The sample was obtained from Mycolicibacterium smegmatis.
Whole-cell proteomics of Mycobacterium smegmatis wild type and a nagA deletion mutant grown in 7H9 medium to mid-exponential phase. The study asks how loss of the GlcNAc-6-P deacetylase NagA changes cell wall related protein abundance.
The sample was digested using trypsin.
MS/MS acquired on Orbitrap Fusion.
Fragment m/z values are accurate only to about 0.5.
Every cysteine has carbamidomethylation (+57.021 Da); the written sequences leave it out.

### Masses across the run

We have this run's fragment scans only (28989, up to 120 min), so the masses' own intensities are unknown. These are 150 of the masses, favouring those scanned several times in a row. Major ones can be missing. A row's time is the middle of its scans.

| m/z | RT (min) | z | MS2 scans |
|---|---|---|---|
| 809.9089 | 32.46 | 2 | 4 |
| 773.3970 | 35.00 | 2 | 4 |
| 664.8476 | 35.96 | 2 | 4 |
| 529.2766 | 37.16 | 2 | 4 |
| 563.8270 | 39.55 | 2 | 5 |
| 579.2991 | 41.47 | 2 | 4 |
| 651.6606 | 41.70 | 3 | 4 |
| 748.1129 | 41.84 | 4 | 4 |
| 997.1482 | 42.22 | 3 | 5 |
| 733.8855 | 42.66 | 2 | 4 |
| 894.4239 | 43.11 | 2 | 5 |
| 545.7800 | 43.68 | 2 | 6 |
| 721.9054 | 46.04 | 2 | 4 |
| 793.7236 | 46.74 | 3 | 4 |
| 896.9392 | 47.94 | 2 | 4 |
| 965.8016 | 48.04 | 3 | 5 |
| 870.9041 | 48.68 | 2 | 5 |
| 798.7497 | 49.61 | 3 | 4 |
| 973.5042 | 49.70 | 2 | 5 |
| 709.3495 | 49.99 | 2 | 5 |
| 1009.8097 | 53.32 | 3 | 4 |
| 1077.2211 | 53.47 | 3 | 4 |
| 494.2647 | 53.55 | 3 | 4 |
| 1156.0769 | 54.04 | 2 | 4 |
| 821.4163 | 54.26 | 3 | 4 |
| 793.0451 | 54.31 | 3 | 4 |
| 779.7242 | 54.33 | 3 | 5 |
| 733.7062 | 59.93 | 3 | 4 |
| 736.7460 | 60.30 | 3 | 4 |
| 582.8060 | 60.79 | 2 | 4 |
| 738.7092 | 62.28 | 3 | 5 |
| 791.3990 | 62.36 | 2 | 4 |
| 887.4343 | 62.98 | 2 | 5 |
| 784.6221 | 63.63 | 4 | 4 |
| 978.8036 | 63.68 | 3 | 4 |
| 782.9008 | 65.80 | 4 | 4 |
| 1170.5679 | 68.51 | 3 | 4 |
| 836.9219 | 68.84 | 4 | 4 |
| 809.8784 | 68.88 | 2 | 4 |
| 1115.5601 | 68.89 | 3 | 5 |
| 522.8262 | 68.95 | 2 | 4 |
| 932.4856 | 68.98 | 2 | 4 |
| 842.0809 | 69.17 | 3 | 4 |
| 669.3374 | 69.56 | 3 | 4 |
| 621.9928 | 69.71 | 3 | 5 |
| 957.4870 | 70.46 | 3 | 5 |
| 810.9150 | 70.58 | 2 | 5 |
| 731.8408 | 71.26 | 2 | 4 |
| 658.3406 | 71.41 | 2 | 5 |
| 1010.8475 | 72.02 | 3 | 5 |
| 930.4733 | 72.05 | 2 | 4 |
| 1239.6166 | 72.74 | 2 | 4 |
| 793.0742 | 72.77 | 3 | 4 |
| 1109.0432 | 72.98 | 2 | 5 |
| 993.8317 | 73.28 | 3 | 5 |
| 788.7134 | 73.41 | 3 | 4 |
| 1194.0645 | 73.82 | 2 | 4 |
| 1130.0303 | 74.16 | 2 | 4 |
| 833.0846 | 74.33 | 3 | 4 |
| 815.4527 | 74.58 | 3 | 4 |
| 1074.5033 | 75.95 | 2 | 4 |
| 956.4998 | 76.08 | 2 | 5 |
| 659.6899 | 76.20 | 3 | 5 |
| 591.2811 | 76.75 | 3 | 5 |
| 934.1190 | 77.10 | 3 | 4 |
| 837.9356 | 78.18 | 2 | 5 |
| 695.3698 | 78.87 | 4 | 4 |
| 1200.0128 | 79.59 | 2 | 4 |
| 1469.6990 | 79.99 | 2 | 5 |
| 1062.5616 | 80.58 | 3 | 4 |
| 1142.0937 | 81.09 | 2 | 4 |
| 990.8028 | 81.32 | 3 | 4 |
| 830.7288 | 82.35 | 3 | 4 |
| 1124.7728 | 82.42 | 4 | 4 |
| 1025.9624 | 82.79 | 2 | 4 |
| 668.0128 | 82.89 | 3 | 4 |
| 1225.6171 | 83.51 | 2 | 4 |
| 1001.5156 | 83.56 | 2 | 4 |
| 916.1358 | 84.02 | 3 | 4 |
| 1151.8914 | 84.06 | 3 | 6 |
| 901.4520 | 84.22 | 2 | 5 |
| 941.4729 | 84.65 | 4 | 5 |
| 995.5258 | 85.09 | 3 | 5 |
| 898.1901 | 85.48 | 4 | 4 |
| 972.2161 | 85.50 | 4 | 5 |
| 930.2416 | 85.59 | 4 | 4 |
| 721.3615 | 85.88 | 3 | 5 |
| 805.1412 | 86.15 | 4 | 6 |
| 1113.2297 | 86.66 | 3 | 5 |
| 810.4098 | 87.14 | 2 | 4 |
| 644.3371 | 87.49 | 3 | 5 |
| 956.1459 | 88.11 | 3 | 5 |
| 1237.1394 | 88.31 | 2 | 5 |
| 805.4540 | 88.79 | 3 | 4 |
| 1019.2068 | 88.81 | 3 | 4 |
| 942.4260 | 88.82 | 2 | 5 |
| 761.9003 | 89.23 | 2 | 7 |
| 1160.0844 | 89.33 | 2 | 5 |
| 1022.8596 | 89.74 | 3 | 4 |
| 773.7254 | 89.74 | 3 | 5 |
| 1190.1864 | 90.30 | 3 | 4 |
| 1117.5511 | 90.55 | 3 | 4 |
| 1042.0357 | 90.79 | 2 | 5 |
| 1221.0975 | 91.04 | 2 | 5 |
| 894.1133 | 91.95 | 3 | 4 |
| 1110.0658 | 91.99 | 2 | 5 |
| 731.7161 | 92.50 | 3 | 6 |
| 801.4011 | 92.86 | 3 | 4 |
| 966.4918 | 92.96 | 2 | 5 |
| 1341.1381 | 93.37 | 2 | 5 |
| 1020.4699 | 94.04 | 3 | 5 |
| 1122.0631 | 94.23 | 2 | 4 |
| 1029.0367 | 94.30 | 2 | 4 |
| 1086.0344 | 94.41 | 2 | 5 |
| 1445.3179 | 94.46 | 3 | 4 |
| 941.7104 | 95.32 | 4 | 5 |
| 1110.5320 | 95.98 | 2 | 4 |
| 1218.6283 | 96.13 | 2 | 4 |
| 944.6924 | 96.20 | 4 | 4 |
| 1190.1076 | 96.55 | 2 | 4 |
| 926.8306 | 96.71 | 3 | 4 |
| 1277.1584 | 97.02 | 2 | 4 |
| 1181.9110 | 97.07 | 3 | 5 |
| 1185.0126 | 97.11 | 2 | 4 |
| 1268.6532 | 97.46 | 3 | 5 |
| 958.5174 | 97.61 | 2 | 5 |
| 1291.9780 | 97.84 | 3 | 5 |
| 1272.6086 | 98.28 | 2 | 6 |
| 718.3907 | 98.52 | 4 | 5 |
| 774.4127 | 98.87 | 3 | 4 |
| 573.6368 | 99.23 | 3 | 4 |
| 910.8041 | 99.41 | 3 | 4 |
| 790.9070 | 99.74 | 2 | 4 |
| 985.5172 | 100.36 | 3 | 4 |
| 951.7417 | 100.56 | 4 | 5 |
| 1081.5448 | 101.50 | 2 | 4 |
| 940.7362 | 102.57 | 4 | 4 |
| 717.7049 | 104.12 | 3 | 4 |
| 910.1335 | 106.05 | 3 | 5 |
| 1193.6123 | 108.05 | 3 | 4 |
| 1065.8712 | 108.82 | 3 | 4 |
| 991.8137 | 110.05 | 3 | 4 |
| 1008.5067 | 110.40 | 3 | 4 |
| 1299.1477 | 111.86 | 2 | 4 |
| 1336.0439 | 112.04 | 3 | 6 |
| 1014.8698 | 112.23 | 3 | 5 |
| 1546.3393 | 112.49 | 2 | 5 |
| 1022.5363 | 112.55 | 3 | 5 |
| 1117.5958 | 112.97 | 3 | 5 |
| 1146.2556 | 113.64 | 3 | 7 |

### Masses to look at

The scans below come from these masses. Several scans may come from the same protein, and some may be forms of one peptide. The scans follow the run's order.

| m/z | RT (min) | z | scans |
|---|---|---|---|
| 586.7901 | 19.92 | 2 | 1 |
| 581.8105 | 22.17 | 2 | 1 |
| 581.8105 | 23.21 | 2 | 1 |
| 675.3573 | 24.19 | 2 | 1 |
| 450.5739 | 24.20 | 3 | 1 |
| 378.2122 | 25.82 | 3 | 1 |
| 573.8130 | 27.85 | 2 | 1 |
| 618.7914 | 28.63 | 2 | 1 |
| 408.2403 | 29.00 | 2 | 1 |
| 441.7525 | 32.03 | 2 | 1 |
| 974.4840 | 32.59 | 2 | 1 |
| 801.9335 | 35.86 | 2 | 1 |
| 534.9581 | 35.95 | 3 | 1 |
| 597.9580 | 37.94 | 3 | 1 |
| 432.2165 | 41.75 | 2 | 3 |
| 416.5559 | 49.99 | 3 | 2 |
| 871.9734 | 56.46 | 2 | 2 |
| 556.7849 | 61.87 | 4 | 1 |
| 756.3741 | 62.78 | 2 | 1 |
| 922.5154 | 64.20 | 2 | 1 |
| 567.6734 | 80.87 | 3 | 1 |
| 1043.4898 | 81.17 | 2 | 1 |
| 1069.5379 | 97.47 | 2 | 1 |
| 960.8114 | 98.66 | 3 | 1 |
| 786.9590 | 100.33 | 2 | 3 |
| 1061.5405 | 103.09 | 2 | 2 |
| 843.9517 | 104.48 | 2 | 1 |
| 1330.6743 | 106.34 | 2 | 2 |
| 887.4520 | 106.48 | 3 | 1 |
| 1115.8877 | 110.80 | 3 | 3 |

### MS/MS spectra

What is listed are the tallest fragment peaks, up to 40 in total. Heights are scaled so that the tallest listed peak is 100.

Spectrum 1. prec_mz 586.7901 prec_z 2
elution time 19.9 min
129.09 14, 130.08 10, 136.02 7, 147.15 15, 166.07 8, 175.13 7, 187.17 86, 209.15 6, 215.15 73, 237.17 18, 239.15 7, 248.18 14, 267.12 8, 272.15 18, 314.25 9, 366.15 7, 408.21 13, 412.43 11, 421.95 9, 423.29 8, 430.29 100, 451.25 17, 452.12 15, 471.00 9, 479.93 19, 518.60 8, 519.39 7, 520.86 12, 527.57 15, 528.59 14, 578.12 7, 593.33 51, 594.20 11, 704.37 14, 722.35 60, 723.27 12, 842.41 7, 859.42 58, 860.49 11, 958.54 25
Peptide: TLVHEGQCTK (very high, 99%)
Source protein: Zinc-dependent alcohol dehydrogenase AdhE2 (adhE2, I7GBX4)
Fragment annotation:
| m/z | ion |
|---|---|
| 129.09 | y1-H2O |
| 147.15 | y1 |
| 187.17 | a2 |
| 215.15 | b2 |
| 248.18 | y2 |
| 314.25 | b3 |
| 408.21 | y3 |
| 423.29 | a4 |
| 430.29 | y7^2+ |
| 451.25 | b4 |
| 479.93 | y8^2+ |
| 593.33 | y5 |
| 594.20 | y5 isotope |
| 704.37 | y6-H2O |
| 722.35 | y6 |
| 723.27 | y6 isotope |
| 842.41 | y7-NH3 |
| 859.42 | y7 |
| 860.49 | y7 isotope |
| 958.54 | y8 |

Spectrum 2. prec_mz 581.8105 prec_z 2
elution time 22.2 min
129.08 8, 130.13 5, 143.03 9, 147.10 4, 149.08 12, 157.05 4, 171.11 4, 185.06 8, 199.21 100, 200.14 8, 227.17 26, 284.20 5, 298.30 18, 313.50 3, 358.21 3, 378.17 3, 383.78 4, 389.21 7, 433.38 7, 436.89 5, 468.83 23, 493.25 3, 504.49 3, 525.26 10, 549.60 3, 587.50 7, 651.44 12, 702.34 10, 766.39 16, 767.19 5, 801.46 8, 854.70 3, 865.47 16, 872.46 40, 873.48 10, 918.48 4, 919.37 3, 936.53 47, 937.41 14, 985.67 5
Peptide: IIAVDM[+15.9949]DNKK (very high, 99%)
Source protein: Zinc-dependent alcohol dehydrogenase AdhE2 (adhE2, I7GBX4)
Fragment annotation:
| m/z | ion |
|---|---|
| 129.08 | y1-H2O |
| 147.10 | y1 |
| 199.21 | a2 |
| 227.17 | b2 |
| 298.30 | b3 |
| 383.78 | y6^2+ |
| 389.21 | y3 |
| 433.38 | y7^2+ |
| 468.83 | y8^2+ |
| 504.49 | y4 |
| 525.26 | y9^2+ |
| 651.44 | y5 |
| 766.39 | y6 |
| 767.19 | y6 isotope |
| 865.47 | y7 |
| 918.48 | y8-H2O |
| 936.53 | y8 |
| 937.41 | y8 isotope |

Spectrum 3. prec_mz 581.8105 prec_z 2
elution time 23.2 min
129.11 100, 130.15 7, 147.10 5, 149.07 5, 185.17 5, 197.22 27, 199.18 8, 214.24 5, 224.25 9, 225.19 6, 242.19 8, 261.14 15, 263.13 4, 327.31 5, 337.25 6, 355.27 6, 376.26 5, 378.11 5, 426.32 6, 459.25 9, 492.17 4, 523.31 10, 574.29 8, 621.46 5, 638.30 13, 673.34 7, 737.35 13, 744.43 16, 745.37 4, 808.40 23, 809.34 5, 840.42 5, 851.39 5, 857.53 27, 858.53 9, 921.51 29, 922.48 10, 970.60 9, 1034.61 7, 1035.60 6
Peptide: KIIAVDM[+15.9949]DNK (very high, 99%)
Source protein: Zinc-dependent alcohol dehydrogenase AdhE2 (adhE2, I7GBX4)
Fragment annotation:
| m/z | ion |
|---|---|
| 129.11 | y1-H2O |
| 147.10 | y1 |
| 214.24 | a2 |
| 224.25 | b2-H2O |
| 242.19 | b2 |
| 261.14 | y2 |
| 327.31 | a3 |
| 337.25 | b3-H2O |
| 355.27 | b3 |
| 376.26 | y3 |
| 426.32 | b4 |
| 523.31 | y4 |
| 638.30 | y5 |
| 737.35 | y6 |
| 808.40 | y7 |
| 809.34 | y7 isotope |
| 921.51 | y8 |
| 922.48 | y8 isotope |
| 1034.61 | y9 |
| 1035.60 | y9 isotope |

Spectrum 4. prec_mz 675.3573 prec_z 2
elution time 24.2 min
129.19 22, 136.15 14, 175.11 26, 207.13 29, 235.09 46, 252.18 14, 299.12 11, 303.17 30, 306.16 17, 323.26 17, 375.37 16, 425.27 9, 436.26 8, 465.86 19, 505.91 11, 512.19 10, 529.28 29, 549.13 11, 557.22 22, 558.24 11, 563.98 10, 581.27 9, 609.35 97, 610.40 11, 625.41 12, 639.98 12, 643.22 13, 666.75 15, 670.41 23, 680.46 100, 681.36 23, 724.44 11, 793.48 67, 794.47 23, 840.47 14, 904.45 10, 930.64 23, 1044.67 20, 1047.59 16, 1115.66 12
Peptide: AYANHLAPHSIR (very high, 99%)
Source protein: Short-chain dehydrogenase/reductase SDR (MSMEI_2622, I7FC25)
Fragment annotation:
| m/z | ion |
|---|---|
| 136.15 | imm. Y |
| 175.11 | y1 |
| 207.13 | a2 |
| 235.09 | b2 |
| 306.16 | b3 |
| 375.37 | y3 |
| 465.86 | y8^2+ |
| 512.19 | y4 |
| 529.28 | a5 |
| 557.22 | b5 |
| 558.24 | b5 isotope |
| 609.35 | y5 |
| 610.40 | y5 isotope |
| 639.98 | y11^2+ |
| 670.41 | b6 |
| 680.46 | y6 |
| 681.36 | y6 isotope |
| 724.44 | b7-NH3 |
| 793.48 | y7 |
| 794.47 | y7 isotope |
| 930.64 | y8 |
| 1044.67 | y9 |
| 1115.66 | y10 |

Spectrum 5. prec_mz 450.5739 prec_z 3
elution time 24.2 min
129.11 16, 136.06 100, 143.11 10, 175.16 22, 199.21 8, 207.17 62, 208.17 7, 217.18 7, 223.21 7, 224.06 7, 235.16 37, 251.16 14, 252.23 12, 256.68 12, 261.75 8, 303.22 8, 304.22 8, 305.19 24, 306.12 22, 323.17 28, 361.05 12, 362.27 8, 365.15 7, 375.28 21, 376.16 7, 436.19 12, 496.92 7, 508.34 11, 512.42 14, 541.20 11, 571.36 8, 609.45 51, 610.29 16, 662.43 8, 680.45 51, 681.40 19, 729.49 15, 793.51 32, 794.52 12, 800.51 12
Same neutral mass as scan 4, at another charge and at about the same time. The peaks in common include scan 4's b2, y1, y3, y4, y5, y6 and y7.
Peptide: AYANHLAPHSIR (very high, 99%)
Source protein: Short-chain dehydrogenase/reductase SDR (MSMEI_2622, I7FC25)
Fragment annotation:
| m/z | ion |
|---|---|
| 136.06 | imm. Y |
| 175.16 | y1 |
| 207.17 | a2 |
| 217.18 | b2-H2O |
| 235.16 | b2 |
| 256.68 | y4^2+ |
| 305.19 | y5^2+ or y8-H2O^3+ |
| 375.28 | y3 |
| 376.16 | y3 isotope |
| 512.42 | y4 |
| 609.45 | y5 |
| 610.29 | y5 isotope |
| 662.43 | y6-H2O |
| 680.45 | y6 |
| 681.40 | y6 isotope |
| 793.51 | y7 |
| 794.52 | y7 isotope |

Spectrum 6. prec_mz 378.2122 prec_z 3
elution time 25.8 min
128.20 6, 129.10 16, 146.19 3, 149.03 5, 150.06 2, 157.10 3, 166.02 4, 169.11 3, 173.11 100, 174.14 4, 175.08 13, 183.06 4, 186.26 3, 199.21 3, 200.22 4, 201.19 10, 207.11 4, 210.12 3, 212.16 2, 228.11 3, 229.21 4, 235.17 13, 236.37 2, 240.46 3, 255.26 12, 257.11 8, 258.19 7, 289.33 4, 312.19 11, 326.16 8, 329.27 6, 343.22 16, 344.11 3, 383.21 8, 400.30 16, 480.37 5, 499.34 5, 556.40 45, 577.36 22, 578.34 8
Peptide: SLGAQVPHPAR (very high, 99%)
Source protein: Short-chain dehydrogenase/reductase SDR (MSMEI_5049, I7FRR6)
Fragment annotation:
| m/z | ion |
|---|---|
| 173.11 | a2 |
| 175.08 | y1 |
| 201.19 | b2 |
| 289.33 | y5^2+ |
| 329.27 | b4 |
| 343.22 | y3 |
| 480.37 | y4 |
| 556.40 | b6 |
| 577.36 | y5 |
| 578.34 | y5 isotope |

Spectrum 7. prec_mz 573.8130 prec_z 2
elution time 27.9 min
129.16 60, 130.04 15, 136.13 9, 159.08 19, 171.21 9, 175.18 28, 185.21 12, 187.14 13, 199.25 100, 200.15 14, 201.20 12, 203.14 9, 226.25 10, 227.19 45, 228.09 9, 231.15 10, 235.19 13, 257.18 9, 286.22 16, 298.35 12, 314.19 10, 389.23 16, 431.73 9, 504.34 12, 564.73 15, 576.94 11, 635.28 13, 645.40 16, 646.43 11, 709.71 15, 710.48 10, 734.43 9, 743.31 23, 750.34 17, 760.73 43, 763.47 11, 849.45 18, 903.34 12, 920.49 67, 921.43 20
Compared with scan 2, this peptide measures about 16.00 Da lighter. The peaks in common include scan 2's b2, b3, y3 and y4. Shifted by that mass: scan 2's y5 to 635.28, y6 to 750.34, y7 to 849.45, y8 to 920.49.
Peptide: IIAVDMDNKK (very high, 99%)
Source protein: Zinc-dependent alcohol dehydrogenase AdhE2 (adhE2, I7GBX4)
Fragment annotation:
| m/z | ion |
|---|---|
| 129.16 | y1-H2O |
| 199.25 | a2 |
| 227.19 | b2 |
| 257.18 | y2-H2O |
| 298.35 | b3 |
| 389.23 | y3 |
| 504.34 | y4 |
| 564.73 | parent-H2O^2+ |
| 635.28 | y5 |
| 750.34 | y6 |
| 849.45 | y7 |
| 920.49 | y8 |
| 921.43 | y8 isotope |

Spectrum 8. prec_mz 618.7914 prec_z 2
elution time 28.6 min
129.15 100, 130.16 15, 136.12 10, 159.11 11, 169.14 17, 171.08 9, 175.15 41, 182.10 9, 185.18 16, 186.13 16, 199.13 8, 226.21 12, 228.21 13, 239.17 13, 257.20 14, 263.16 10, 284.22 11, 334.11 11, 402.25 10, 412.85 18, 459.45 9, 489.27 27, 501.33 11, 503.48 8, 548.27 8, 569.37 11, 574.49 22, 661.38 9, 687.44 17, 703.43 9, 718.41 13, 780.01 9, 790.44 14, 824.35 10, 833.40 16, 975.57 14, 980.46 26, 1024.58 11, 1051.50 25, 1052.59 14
Peptide: GKAFDNDAGWR (very high, 99%)
Source protein: Exodeoxyribonuclease III Xth (MSMEI_1617, I7G647)
Fragment annotation:
| m/z | ion |
|---|---|
| 129.15 | b3^2+ |
| 159.11 | imm. W |
| 169.14 | b2-NH3 |
| 175.15 | y1 |
| 186.13 | b2 |
| 239.17 | b3-H2O |
| 257.20 | b3 |
| 489.27 | y4 |
| 501.33 | b5-H2O |
| 718.41 | y6 |
| 833.40 | y7 |
| 980.46 | y8 |
| 1051.50 | y9 |
| 1052.59 | y9 isotope |

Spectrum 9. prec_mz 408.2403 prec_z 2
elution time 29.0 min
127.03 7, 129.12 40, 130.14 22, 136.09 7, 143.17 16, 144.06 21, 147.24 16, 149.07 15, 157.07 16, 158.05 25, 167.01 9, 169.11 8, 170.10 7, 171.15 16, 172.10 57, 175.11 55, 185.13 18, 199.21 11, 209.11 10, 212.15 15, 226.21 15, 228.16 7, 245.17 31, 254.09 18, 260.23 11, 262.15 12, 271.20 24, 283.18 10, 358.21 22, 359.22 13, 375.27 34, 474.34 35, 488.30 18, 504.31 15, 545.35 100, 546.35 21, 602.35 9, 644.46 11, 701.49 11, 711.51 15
Peptide: NGVAVLSR (very high, 99%)
Source protein: Exodeoxyribonuclease III Xth (MSMEI_1617, I7G647)
Fragment annotation:
| m/z | ion |
|---|---|
| 144.06 | a2 |
| 157.07 | y1-H2O |
| 172.10 | b2 |
| 175.11 | y1 |
| 245.17 | y2-NH3 |
| 254.09 | b3-NH3 |
| 262.15 | y2 |
| 271.20 | b3 |
| 358.21 | y3-NH3 |
| 375.27 | y3 |
| 474.34 | y4 |
| 545.35 | y5 |
| 546.35 | y5 isotope |
| 644.46 | y6 |
| 701.49 | y7 |

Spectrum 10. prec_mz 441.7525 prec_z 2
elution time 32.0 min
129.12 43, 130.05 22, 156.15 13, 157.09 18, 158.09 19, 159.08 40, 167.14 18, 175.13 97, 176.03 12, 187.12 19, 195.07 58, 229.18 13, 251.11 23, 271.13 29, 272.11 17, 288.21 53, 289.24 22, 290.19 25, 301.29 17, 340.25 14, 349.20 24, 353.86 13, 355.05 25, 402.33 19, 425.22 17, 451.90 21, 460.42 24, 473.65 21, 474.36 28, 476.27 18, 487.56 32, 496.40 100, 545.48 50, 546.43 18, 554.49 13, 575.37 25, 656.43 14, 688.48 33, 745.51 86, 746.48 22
Peptide: HGIVGLMR (very high, 99%)
Source protein: Short-chain dehydrogenase/reductase SDR (MSMEI_2622, I7FC25)
Fragment annotation:
| m/z | ion |
|---|---|
| 157.09 | y1-H2O |
| 158.09 | y1-NH3 |
| 167.14 | a2 |
| 175.13 | y1 |
| 195.07 | b2 |
| 288.21 | y2-H2O or y5^2+ |
| 290.19 | b3-H2O |
| 476.27 | y4 |
| 575.37 | y5 |
| 688.48 | y6 |
| 745.51 | y7 |
| 746.48 | y7 isotope |

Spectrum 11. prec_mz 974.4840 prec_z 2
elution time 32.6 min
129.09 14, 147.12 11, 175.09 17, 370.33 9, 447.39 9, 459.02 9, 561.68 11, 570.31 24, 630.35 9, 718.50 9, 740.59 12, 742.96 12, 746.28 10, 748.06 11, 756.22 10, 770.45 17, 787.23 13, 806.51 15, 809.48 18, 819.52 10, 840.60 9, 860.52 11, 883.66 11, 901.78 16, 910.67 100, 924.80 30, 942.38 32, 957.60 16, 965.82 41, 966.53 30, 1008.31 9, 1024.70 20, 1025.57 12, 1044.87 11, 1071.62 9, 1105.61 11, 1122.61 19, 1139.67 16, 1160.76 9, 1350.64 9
Peptide: RGRPHLCFDTFNATQK (very high, 99%)
Source protein: Zinc-dependent alcohol dehydrogenase AdhE2 (adhE2, I7GBX4)
Fragment annotation:
| m/z | ion |
|---|---|
| 129.09 | a1 or y1-H2O |
| 147.12 | y1 |
| 370.33 | b3 |
| 447.39 | y4 |
| 787.23 | b13^2+ |
| 809.48 | y7 |
| 860.52 | b7-NH3 |
| 901.78 | b15^2+ |
| 965.82 | parent-H2O^2+ |
| 1024.70 | b8 |
| 1025.57 | b8 isotope |
| 1071.62 | y9 |
| 1122.61 | b9-NH3 |
| 1139.67 | b9 |

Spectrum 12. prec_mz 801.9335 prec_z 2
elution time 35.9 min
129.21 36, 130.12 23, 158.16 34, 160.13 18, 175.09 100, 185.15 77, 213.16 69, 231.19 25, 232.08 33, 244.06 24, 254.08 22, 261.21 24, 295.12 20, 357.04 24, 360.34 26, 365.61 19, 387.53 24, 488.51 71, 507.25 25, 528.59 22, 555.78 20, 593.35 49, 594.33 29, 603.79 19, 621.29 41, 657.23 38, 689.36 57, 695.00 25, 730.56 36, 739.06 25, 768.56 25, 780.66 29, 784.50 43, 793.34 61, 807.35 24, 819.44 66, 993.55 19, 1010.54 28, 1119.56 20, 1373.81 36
Peptide: LVAGGTERPEAYALR (high, 90%)
Source protein: Exodeoxyribonuclease III Xth (MSMEI_1617, I7G647)
Fragment annotation:
| m/z | ion |
|---|---|
| 175.09 | y1 |
| 185.15 | a2 |
| 213.16 | b2 |
| 488.51 | y8^2+ |
| 593.35 | y5 |
| 603.79 | y10^2+ |
| 784.50 | b8 |
| 793.34 | parent-H2O^2+ |
| 819.44 | y7 |
| 993.55 | b10-NH3 |
| 1010.54 | b10 |

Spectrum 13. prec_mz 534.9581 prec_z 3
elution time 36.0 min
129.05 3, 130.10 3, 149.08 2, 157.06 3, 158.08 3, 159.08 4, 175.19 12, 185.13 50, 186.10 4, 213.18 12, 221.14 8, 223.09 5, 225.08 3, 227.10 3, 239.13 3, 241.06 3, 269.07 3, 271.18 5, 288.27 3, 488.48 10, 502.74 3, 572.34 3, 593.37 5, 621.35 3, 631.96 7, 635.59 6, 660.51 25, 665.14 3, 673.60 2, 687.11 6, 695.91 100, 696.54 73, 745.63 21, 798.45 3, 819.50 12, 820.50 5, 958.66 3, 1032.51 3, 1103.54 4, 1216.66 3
The same neutral mass as scan 12, in a different charge state and at about the same time. The peaks in common include that scan's b2, y1, y5, y7 and y8^2+.
Peptide: LVAGGTERPEAYALR (very high, 99%)
Source protein: Exodeoxyribonuclease III Xth (MSMEI_1617, I7G647)
Fragment annotation:
| m/z | ion |
|---|---|
| 157.06 | y1-H2O |
| 175.19 | y1 |
| 185.13 | a2 |
| 213.18 | b2 |
| 271.18 | y2-NH3 |
| 288.27 | y2 |
| 488.48 | y8^2+ |
| 593.37 | y5 |
| 631.96 | y11^2+ |
| 660.51 | y12^2+ |
| 695.91 | y13^2+ |
| 745.63 | y14^2+ |
| 819.50 | y7 |
| 820.50 | y7 isotope |

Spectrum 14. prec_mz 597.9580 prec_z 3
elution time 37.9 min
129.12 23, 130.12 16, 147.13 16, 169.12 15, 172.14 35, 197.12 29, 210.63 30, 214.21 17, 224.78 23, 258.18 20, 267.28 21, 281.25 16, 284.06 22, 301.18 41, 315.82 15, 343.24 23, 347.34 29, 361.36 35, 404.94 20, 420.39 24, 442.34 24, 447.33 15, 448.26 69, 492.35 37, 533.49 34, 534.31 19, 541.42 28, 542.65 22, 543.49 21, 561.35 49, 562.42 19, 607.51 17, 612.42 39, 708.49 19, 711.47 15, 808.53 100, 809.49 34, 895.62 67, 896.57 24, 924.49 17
Relative to scan 11, this peptide measures about 156.10 Da lighter. The peaks in common include that scan's y1 and y4. Moved by the same mass: that scan's b3 to 214.21 (b2 here).
Peptide: GRPHLCFDTFNATQK (very high, 99%)
Source protein: Zinc-dependent alcohol dehydrogenase AdhE2 (adhE2, I7GBX4)
Fragment annotation:
| m/z | ion |
|---|---|
| 129.12 | y1-H2O |
| 147.13 | y1 |
| 197.12 | b2-NH3 |
| 214.21 | b2 |
| 224.78 | b4^2+ |
| 258.18 | y2-NH3 |
| 281.25 | b5^2+ or y5^2+ |
| 361.36 | b6^2+ |
| 447.33 | y4 |
| 448.26 | b4 |
| 492.35 | b8^2+ |
| 561.35 | y5 or b5 |
| 607.51 | b10-H2O^2+ or y10-H2O^2+ |
| 708.49 | y6 |
| 924.49 | y8 |

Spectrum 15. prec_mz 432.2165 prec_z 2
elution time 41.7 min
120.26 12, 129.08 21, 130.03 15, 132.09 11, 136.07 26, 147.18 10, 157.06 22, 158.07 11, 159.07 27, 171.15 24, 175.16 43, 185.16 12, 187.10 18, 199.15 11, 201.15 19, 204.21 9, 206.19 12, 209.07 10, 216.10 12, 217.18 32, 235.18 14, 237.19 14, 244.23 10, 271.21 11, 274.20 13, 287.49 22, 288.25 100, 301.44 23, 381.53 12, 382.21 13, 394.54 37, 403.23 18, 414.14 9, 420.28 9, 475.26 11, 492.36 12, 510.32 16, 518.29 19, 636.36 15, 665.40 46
Peptide: TPFDDIR (very high, 99%)
Source protein: Exodeoxyribonuclease III Xth (MSMEI_1617, I7G647)
Fragment annotation:
| m/z | ion |
|---|---|
| 120.26 | imm. F |
| 171.15 | a2 |
| 175.16 | y1 |
| 199.15 | b2 |
| 271.21 | y2-NH3 |
| 288.25 | y2 |
| 403.23 | y3 |
| 518.29 | y4 |
| 665.40 | y5 |

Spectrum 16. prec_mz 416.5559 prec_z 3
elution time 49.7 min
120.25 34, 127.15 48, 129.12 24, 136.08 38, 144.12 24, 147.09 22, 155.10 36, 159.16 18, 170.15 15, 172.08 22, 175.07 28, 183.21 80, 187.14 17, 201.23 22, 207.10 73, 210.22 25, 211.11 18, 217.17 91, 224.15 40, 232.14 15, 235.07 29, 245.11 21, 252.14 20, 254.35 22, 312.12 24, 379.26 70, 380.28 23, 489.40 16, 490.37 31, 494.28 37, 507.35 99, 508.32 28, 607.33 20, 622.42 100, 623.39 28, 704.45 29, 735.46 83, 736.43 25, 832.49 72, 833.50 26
Peptide: NGPFPLDGFRK (very high, 99%)
Source protein: Short-chain dehydrogenase/reductase SDR (MSMEI_5049, I7FRR6)
Fragment annotation:
| m/z | ion |
|---|---|
| 120.25 | imm. F |
| 129.12 | y1-H2O |
| 144.12 | a2 |
| 147.09 | y1 |
| 155.10 | b2-NH3 |
| 172.08 | b2 |
| 252.14 | b3-NH3 |
| 254.35 | y4^2+ |
| 312.12 | y5^2+ |
| 489.40 | y4-H2O |
| 490.37 | y8^2+ |
| 507.35 | y4 |
| 508.32 | y4 isotope |
| 622.42 | y5 |
| 623.39 | y5 isotope |
| 735.46 | y6 |
| 736.43 | y6 isotope |
| 832.49 | y7 |
| 833.50 | y7 isotope |

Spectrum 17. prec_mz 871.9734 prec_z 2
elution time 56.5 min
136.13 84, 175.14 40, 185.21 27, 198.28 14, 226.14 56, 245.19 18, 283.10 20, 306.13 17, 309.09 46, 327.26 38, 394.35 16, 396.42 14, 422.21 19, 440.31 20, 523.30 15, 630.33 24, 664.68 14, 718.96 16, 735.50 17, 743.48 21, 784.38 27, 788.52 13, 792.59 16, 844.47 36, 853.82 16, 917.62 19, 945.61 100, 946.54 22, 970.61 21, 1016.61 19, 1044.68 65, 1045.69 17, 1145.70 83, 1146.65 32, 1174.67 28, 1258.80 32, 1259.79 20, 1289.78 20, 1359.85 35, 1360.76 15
Peptide: ASPQTLTVTTINVNGAR (very high, 99%)
Source protein: Exodeoxyribonuclease III Xth (MSMEI_1617, I7G647)
Fragment annotation:
| m/z | ion |
|---|---|
| 175.14 | y1 |
| 630.33 | y6 |
| 735.50 | y14-H2O^2+ |
| 743.48 | y7 |
| 844.47 | y8 |
| 945.61 | y9 |
| 946.54 | y9 isotope |
| 1044.68 | y10 |
| 1045.69 | y10 isotope |
| 1145.70 | y11 |
| 1146.65 | y11 isotope |
| 1258.80 | y12 |
| 1259.79 | y12 isotope |
| 1359.85 | y13 |
| 1360.76 | y13 isotope |

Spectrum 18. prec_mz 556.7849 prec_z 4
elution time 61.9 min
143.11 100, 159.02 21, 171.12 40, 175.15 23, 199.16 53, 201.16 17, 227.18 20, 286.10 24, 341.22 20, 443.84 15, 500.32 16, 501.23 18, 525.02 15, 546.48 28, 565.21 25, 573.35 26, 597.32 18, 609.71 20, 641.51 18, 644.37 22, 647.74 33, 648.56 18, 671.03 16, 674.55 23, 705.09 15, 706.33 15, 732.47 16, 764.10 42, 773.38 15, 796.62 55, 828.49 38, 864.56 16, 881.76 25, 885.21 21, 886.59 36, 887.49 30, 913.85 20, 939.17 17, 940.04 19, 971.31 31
Peptide: IGLDGIEDAFHKM[+15.9949]HAGEVLR (very high, 99%)
Source protein: Zinc-dependent alcohol dehydrogenase AdhE2 (adhE2, I7GBX4)
Fragment annotation:
| m/z | ion |
|---|---|
| 143.11 | a2 |
| 171.12 | b2 |
| 175.15 | y1 |
| 573.35 | y5 |
| 597.32 | y10^2+ |
| 644.37 | y6 |
| 647.74 | y17^3+ |
| 671.03 | y11^2+ |
| 764.10 | y13^2+ |
| 828.49 | y14^2+ |
| 885.21 | y15^2+ |
| 913.85 | y16^2+ |
| 971.31 | y17^2+ |

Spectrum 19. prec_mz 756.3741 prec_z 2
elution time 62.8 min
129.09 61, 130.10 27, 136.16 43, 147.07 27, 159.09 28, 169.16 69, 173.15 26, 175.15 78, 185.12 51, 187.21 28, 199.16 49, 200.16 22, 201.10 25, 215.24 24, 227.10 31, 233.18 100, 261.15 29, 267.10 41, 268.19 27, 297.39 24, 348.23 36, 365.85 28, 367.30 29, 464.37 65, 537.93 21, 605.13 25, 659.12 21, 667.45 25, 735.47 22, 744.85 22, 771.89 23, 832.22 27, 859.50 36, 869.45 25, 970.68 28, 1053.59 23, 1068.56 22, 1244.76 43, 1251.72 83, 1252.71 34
Peptide: M[+15.9949]IPTSTDLVEAYR (high, 90%)
Source protein: amidase (MSMEI_2437, I7FBM2)
Fragment annotation:
| m/z | ion |
|---|---|
| 136.16 | imm. Y |
| 175.15 | y1 |
| 233.18 | a2 |
| 261.15 | b2 |
| 1053.59 | y9 |
| 1251.72 | y11 |
| 1252.71 | y11 isotope |

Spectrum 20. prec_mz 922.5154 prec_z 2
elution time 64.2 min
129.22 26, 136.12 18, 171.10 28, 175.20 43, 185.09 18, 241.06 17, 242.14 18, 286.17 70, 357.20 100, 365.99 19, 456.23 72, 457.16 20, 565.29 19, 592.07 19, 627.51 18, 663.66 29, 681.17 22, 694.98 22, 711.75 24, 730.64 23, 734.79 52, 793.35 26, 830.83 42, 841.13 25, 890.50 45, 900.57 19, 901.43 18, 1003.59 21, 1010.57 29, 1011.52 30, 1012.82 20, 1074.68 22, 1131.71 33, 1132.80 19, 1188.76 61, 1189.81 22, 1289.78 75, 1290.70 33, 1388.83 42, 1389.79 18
Peptide: DAVAVVTGGASGLGLATTKR (high, 90%)
Source protein: Short-chain dehydrogenase/reductase SDR (MSMEI_5049, I7FRR6)
Fragment annotation:
| m/z | ion |
|---|---|
| 175.20 | y1 |
| 286.17 | b3 |
| 357.20 | b4 |
| 456.23 | b5 |
| 457.16 | b5 isotope |
| 694.98 | y15^2+ |
| 1003.59 | y10 |
| 1074.68 | y11 |
| 1131.71 | y12 |
| 1132.80 | y12 isotope |
| 1188.76 | y13 |
| 1189.81 | y13 isotope |
| 1289.78 | y14 |
| 1290.70 | y14 isotope |
| 1388.83 | y15 |
| 1389.79 | y15 isotope |

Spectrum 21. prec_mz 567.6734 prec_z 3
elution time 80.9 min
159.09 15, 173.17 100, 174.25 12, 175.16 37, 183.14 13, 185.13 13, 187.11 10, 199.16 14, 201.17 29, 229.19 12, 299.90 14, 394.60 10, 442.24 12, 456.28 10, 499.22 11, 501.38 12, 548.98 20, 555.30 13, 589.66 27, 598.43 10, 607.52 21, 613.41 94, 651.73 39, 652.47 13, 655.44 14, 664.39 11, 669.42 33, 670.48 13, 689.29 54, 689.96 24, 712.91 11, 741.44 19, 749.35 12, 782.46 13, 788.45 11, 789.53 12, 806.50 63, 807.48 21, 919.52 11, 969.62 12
Peptide: KVVEVNLIGTFNVIR (very high, 99%)
Source protein: Short-chain dehydrogenase/reductase SDR (MSMEI_5049, I7FRR6)
Fragment annotation:
| m/z | ion |
|---|---|
| 175.16 | y1 |
| 456.28 | b4 |
| 501.38 | y4 |
| 555.30 | b5 |
| 652.47 | b6-NH3 |
| 669.42 | b6 |
| 670.48 | b6 isotope |
| 749.35 | y6 |
| 782.46 | b7 |
| 788.45 | y7-H2O |
| 806.50 | y7 |
| 807.48 | y7 isotope |
| 919.52 | y8 |

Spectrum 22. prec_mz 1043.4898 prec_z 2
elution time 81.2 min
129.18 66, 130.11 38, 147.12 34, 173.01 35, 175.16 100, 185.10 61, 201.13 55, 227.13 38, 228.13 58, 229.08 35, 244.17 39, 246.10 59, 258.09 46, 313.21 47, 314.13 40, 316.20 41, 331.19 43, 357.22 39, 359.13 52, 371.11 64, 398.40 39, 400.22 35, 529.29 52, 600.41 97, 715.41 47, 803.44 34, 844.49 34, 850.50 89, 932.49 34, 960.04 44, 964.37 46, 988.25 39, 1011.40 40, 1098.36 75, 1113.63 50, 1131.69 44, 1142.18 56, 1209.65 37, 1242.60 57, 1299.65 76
Peptide: GSTLIDEAGPWDEDAPSVAR (high, 90%)
Source protein: amidase (MSMEI_2437, I7FBM2)
Fragment annotation:
| m/z | ion |
|---|---|
| 175.16 | y1 |
| 228.13 | b3-H2O or y2-H2O |
| 246.10 | b3 or y2 |
| 331.19 | a4 |
| 359.13 | b4 |
| 529.29 | y5 |
| 600.41 | y6 |
| 715.41 | y7 |
| 844.49 | y8 or b9 |
| 1242.60 | y11 |
| 1299.65 | y12 |

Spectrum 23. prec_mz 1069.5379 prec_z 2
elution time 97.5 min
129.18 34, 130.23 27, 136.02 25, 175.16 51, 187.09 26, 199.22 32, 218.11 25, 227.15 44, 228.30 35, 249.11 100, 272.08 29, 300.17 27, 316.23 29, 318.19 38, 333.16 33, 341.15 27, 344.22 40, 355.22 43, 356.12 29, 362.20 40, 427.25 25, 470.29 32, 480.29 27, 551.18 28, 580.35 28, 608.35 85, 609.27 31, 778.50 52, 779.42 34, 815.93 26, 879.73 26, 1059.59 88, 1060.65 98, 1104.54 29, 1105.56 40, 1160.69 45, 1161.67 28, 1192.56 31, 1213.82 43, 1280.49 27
Peptide: M[+15.9949]TLTDGTELTPALGIGAFADK (high, 90%)
Source protein: Zinc-dependent alcohol dehydrogenase AdhE2 (adhE2, I7GBX4)
Fragment annotation:
| m/z | ion |
|---|---|
| 129.18 | y1-H2O |
| 249.11 | b2 |
| 316.23 | y3-NH3 |
| 333.16 | y3 |
| 344.22 | b3-H2O |
| 362.20 | b3 |
| 480.29 | y4 |
| 551.18 | y5 |
| 608.35 | y6 |
| 609.27 | y6 isotope |
| 778.50 | y8 |
| 779.42 | y8 isotope |
| 1059.59 | y11 |
| 1060.65 | parent-H2O^2+ |
| 1160.69 | y12 |
| 1161.67 | y12 isotope |

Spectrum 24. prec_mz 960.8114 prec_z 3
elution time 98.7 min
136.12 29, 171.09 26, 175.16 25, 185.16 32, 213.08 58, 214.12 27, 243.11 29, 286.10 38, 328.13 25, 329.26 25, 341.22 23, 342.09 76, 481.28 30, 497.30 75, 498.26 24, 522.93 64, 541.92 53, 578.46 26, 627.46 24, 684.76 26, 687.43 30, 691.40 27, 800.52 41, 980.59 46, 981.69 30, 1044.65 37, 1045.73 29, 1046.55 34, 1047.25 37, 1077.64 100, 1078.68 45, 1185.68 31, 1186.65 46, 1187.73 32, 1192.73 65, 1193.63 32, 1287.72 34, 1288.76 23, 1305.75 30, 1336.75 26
Peptide: LGDPDEYGALAQHIIENPM[+15.9949]LNGEVIR (high, 90%)
Source protein: Short-chain dehydrogenase/reductase SDR (MSMEI_5049, I7FRR6)
Fragment annotation:
| m/z | ion |
|---|---|
| 136.12 | imm. Y |
| 171.09 | b2 |
| 175.16 | y1 |
| 286.10 | b3 |
| 522.93 | y9^2+ |
| 627.46 | b6 |
| 684.76 | b13^2+ |
| 687.43 | y6 |
| 800.52 | y7 |
| 1044.65 | y9 |
| 1045.73 | y9 isotope |
| 1046.55 | y19^2+ |
| 1287.72 | y11 |
| 1288.76 | y11 isotope |

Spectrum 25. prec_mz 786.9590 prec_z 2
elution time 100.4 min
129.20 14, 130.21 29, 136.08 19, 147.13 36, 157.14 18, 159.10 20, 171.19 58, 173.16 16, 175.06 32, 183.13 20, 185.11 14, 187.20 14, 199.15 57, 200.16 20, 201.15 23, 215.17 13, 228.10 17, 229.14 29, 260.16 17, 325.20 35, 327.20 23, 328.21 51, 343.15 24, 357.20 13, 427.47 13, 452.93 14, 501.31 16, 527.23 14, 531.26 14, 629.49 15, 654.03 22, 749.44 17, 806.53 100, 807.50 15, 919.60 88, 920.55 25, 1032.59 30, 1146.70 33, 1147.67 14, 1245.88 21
Relative to scan 21, this peptide measures about 128.09 Da lighter. Shared peaks include scan 21's y1, y4, y6, y7 and y8. Moved by the same mass: scan 21's b4 to 328.21 (b3 here), b5 to 427.47 (b4 here).
Peptide: VVEVNLIGTFNVIR (very high, 99%)
Source protein: Short-chain dehydrogenase/reductase SDR (MSMEI_5049, I7FRR6)
Fragment annotation:
| m/z | ion |
|---|---|
| 157.14 | y1-H2O |
| 171.19 | a2 |
| 175.06 | y1 |
| 199.15 | b2 |
| 328.21 | b3 |
| 427.47 | b4 |
| 501.31 | y4 |
| 749.44 | y6 |
| 806.53 | y7 |
| 919.60 | y8 |
| 920.55 | y8 isotope |
| 1032.59 | y9 |
| 1146.70 | y10 |
| 1147.67 | y10 isotope |
| 1245.88 | y11 |

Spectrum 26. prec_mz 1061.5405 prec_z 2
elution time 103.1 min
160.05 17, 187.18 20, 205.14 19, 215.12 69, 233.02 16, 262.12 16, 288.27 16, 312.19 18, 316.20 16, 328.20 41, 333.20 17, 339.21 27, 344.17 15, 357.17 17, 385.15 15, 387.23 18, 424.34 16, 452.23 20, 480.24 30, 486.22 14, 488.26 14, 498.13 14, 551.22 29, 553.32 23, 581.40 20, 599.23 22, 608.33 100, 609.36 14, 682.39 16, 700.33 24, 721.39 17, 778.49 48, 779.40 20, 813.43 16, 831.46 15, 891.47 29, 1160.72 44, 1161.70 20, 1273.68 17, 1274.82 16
Against scan 23, this peptide measures about 15.99 Da lighter. Shared peaks include that scan's y3, y4, y5, y6, y8 and y12. Shifted by that mass: that scan's b2 to 233.02.
Peptide: MTLTDGTELTPALGIGAFADK (very high, 99%)
Source protein: Zinc-dependent alcohol dehydrogenase AdhE2 (adhE2, I7GBX4)
Fragment annotation:
| m/z | ion |
|---|---|
| 205.14 | a2 |
| 215.12 | b2-H2O |
| 233.02 | b2 |
| 262.12 | y2 |
| 316.20 | y3-NH3 |
| 328.20 | b3-H2O |
| 333.20 | y3 |
| 480.24 | y4 |
| 551.22 | y5 |
| 608.33 | y6 |
| 609.36 | y6 isotope |
| 721.39 | y7 |
| 778.49 | y8 |
| 779.40 | y8 isotope |
| 831.46 | b8-H2O |
| 891.47 | y9 |
| 1160.72 | y12 |
| 1161.70 | y12 isotope |
| 1273.68 | y13 |
| 1274.82 | y13 isotope |

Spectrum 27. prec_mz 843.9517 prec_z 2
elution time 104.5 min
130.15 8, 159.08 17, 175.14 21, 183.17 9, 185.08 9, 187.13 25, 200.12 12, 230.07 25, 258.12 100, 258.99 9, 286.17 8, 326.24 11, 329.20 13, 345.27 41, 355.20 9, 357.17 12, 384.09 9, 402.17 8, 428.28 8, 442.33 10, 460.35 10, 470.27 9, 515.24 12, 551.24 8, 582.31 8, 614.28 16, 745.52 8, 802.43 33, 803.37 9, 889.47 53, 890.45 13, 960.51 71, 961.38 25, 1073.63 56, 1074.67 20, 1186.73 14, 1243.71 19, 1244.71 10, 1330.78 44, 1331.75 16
Peptide: AWVSGLLASGWVDAVR (very high, 99%)
Source protein: Exodeoxyribonuclease III Xth (MSMEI_1617, I7G647)
Fragment annotation:
| m/z | ion |
|---|---|
| 159.08 | imm. W |
| 175.14 | y1 |
| 230.07 | a2 |
| 258.12 | b2 |
| 329.20 | a3 |
| 345.27 | y3 |
| 357.17 | b3 |
| 442.33 | y4-H2O |
| 460.35 | y4 |
| 614.28 | b6 |
| 745.52 | y6 |
| 802.43 | y7 |
| 803.37 | y7 isotope |
| 889.47 | y8 |
| 890.45 | y8 isotope |
| 960.51 | y9 |
| 961.38 | y9 isotope |
| 1073.63 | y10 |
| 1074.67 | y10 isotope |
| 1186.73 | y11 |
| 1243.71 | y12 |
| 1244.71 | y12 isotope |
| 1330.78 | y13 |
| 1331.75 | y13 isotope |

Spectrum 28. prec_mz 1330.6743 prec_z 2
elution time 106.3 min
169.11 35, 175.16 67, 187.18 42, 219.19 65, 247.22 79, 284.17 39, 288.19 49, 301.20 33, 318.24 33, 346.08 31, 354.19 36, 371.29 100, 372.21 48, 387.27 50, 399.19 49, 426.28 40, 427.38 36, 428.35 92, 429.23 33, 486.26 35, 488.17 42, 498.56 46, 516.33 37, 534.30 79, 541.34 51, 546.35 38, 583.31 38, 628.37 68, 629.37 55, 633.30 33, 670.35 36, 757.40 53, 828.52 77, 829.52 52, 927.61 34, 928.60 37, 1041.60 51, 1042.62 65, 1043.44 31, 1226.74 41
Peptide: FVATDVTDEAGVTEALNVAESLGPVR (very high, 99%)
Source protein: Short-chain dehydrogenase/reductase SDR (MSMEI_5049, I7FRR6)
Fragment annotation:
| m/z | ion |
|---|---|
| 175.16 | y1 |
| 219.19 | a2 |
| 247.22 | b2 |
| 318.24 | b3 |
| 371.29 | y3 |
| 428.35 | y4 |
| 429.23 | y4 isotope |
| 516.33 | b5-H2O |
| 534.30 | b5 |
| 541.34 | y5 |
| 628.37 | y6 |
| 633.30 | b6 |
| 757.40 | y7 |
| 828.52 | y8 |
| 829.52 | y8 isotope |
| 927.61 | y9 |
| 1041.60 | y10 |

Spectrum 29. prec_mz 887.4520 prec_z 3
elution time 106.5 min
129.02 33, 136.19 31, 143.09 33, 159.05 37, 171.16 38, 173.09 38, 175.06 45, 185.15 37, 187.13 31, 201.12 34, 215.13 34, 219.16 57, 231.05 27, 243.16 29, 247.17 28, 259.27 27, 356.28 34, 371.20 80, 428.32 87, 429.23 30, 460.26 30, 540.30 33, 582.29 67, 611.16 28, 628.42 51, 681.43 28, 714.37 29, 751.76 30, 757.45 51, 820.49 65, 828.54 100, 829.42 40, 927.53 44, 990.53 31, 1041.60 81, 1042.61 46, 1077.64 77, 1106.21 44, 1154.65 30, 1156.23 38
Same neutral mass as scan 28, in a different charge state and at about the same time. The peaks in common include scan 28's y1, y3, y4, y6, y7, y8, y9 and y10.
Peptide: FVATDVTDEAGVTEALNVAESLGPVR (high, 90%)
Source protein: Short-chain dehydrogenase/reductase SDR (MSMEI_5049, I7FRR6)
Fragment annotation:
| m/z | ion |
|---|---|
| 175.06 | y1 |
| 219.16 | a2 |
| 247.17 | b2 |
| 371.20 | y3 |
| 428.32 | y4 |
| 429.23 | y4 isotope |
| 628.42 | y6 |
| 757.45 | y7 |
| 828.54 | y8 |
| 829.42 | y8 isotope |
| 927.53 | y9 |
| 1041.60 | y10 |
| 1042.61 | y10 isotope |
| 1154.65 | y11 |

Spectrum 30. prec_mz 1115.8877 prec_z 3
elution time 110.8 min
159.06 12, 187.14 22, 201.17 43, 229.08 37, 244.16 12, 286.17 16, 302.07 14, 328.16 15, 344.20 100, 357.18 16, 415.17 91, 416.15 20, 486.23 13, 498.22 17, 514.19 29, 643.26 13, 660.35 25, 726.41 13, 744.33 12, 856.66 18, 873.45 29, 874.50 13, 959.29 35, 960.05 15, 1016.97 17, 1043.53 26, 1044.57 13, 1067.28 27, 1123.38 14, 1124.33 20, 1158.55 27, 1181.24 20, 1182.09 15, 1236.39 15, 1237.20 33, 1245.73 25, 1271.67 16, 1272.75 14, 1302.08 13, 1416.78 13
Peptide: DLDAVETIQDLTDGFGADVVIDAVGRPETWK (very high, 99%)
Source protein: Zinc-dependent alcohol dehydrogenase AdhE2 (adhE2, I7GBX4)
Fragment annotation:
| m/z | ion |
|---|---|
| 159.06 | imm. W |
| 201.17 | a2 |
| 229.08 | b2 |
| 344.20 | b3 |
| 415.17 | b4 |
| 416.15 | b4 isotope |
| 486.23 | a5 |
| 514.19 | b5 |
| 643.26 | b6 |
| 660.35 | y5 |
| 726.41 | b7-H2O or y13-H2O^2+ |
| 744.33 | b7 |
| 873.45 | y7 |
| 874.50 | y7 isotope |
| 959.29 | y18^2+ |
| 1016.97 | y19^2+ |
| 1043.53 | y9 |
| 1044.57 | y9 isotope |
| 1067.28 | y20^2+ |
| 1123.38 | y21^2+ |
| 1158.55 | y10 |
| 1181.24 | y22^2+ |
| 1237.20 | b24^2+ |
| 1271.67 | y11 |
| 1272.75 | y11 isotope |
| 1302.08 | y24^2+ |
| 1416.78 | y26^2+ |

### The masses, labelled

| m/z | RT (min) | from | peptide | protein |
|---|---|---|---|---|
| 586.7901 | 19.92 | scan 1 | TLVHEGQCTK | adhE2 |
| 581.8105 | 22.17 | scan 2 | IIAVDM[+15.9949]DNKK | adhE2 |
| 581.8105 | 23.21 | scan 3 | KIIAVDM[+15.9949]DNK | adhE2 |
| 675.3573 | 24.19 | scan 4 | AYANHLAPHSIR | Short-chain dehydrogenase/reductase SDR (I7FC25) |
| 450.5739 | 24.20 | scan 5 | AYANHLAPHSIR | Short-chain dehydrogenase/reductase SDR (I7FC25) |
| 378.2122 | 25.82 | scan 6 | SLGAQVPHPAR | Short-chain dehydrogenase/reductase SDR (I7FRR6) |
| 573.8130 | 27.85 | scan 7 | IIAVDMDNKK | adhE2 |
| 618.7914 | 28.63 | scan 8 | GKAFDNDAGWR | Exodeoxyribonuclease III Xth (I7G647) |
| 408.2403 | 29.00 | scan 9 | NGVAVLSR | Exodeoxyribonuclease III Xth (I7G647) |
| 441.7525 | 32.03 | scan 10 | HGIVGLMR | Short-chain dehydrogenase/reductase SDR (I7FC25) |
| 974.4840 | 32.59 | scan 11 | RGRPHLCFDTFNATQK | adhE2 |
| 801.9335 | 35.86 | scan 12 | LVAGGTERPEAYALR | Exodeoxyribonuclease III Xth (I7G647) |
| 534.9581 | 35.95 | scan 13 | LVAGGTERPEAYALR | Exodeoxyribonuclease III Xth (I7G647) |
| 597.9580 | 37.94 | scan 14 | GRPHLCFDTFNATQK | adhE2 |
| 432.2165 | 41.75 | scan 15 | TPFDDIR | Exodeoxyribonuclease III Xth (I7G647) |
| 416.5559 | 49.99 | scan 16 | NGPFPLDGFRK | Short-chain dehydrogenase/reductase SDR (I7FRR6) |
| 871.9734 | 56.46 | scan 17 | ASPQTLTVTTINVNGAR | Exodeoxyribonuclease III Xth (I7G647) |
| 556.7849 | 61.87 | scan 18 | IGLDGIEDAFHKM[+15.9949]HAGEVLR | adhE2 |
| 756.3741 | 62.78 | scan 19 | M[+15.9949]IPTSTDLVEAYR | amidase (I7FBM2) |
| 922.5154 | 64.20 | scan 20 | DAVAVVTGGASGLGLATTKR | Short-chain dehydrogenase/reductase SDR (I7FRR6) |
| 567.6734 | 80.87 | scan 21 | KVVEVNLIGTFNVIR | Short-chain dehydrogenase/reductase SDR (I7FRR6) |
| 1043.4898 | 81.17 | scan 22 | GSTLIDEAGPWDEDAPSVAR | amidase (I7FBM2) |
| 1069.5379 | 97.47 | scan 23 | M[+15.9949]TLTDGTELTPALGIGAFADK | adhE2 |
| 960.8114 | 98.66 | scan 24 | LGDPDEYGALAQHIIENPM[+15.9949]LNGEVIR | Short-chain dehydrogenase/reductase SDR (I7FRR6) |
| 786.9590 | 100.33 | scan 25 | VVEVNLIGTFNVIR | Short-chain dehydrogenase/reductase SDR (I7FRR6) |
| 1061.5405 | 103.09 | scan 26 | MTLTDGTELTPALGIGAFADK | adhE2 |
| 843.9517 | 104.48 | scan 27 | AWVSGLLASGWVDAVR | Exodeoxyribonuclease III Xth (I7G647) |
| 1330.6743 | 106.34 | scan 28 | FVATDVTDEAGVTEALNVAESLGPVR | Short-chain dehydrogenase/reductase SDR (I7FRR6) |
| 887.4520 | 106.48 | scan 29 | FVATDVTDEAGVTEALNVAESLGPVR | Short-chain dehydrogenase/reductase SDR (I7FRR6) |
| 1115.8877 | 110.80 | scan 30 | DLDAVETIQDLTDGFGADVVIDAVGRPETWK | adhE2 |

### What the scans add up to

- Scans 1, 2, 3, 7, 11, 14, 18, 23, 26 and 30: 8 peptides of Zinc-dependent alcohol dehydrogenase AdhE2 (adhE2, I7GBX4). These scans cover residues 101-147, 206-216, 233-263 and 337-356 of its 363 residues.
- Scans 4, 5 and 10: 2 peptides of Short-chain dehydrogenase/reductase SDR (MSMEI_2622, I7FC25). These scans cover residues 176-195 of its 275 residues.
- Scans 6, 16, 20, 21, 24, 25, 28 and 29: 7 peptides of Short-chain dehydrogenase/reductase SDR (MSMEI_5049, I7FRR6). These scans cover residues 5-24, 52-77, 95-119 and 207-243 of its 253 residues.
- Scans 8, 9, 12, 13, 15, 17 and 27: 6 peptides of Exodeoxyribonuclease III Xth (MSMEI_1617, I7G647). These scans cover residues 2-18, 80-94, 190-205, 222-232 and 246-260 of its 273 residues.
- Scans 19 and 22: 2 peptides of amidase (MSMEI_2437, I7FBM2). These scans cover residues 1-13 and 89-108 of its 467 residues.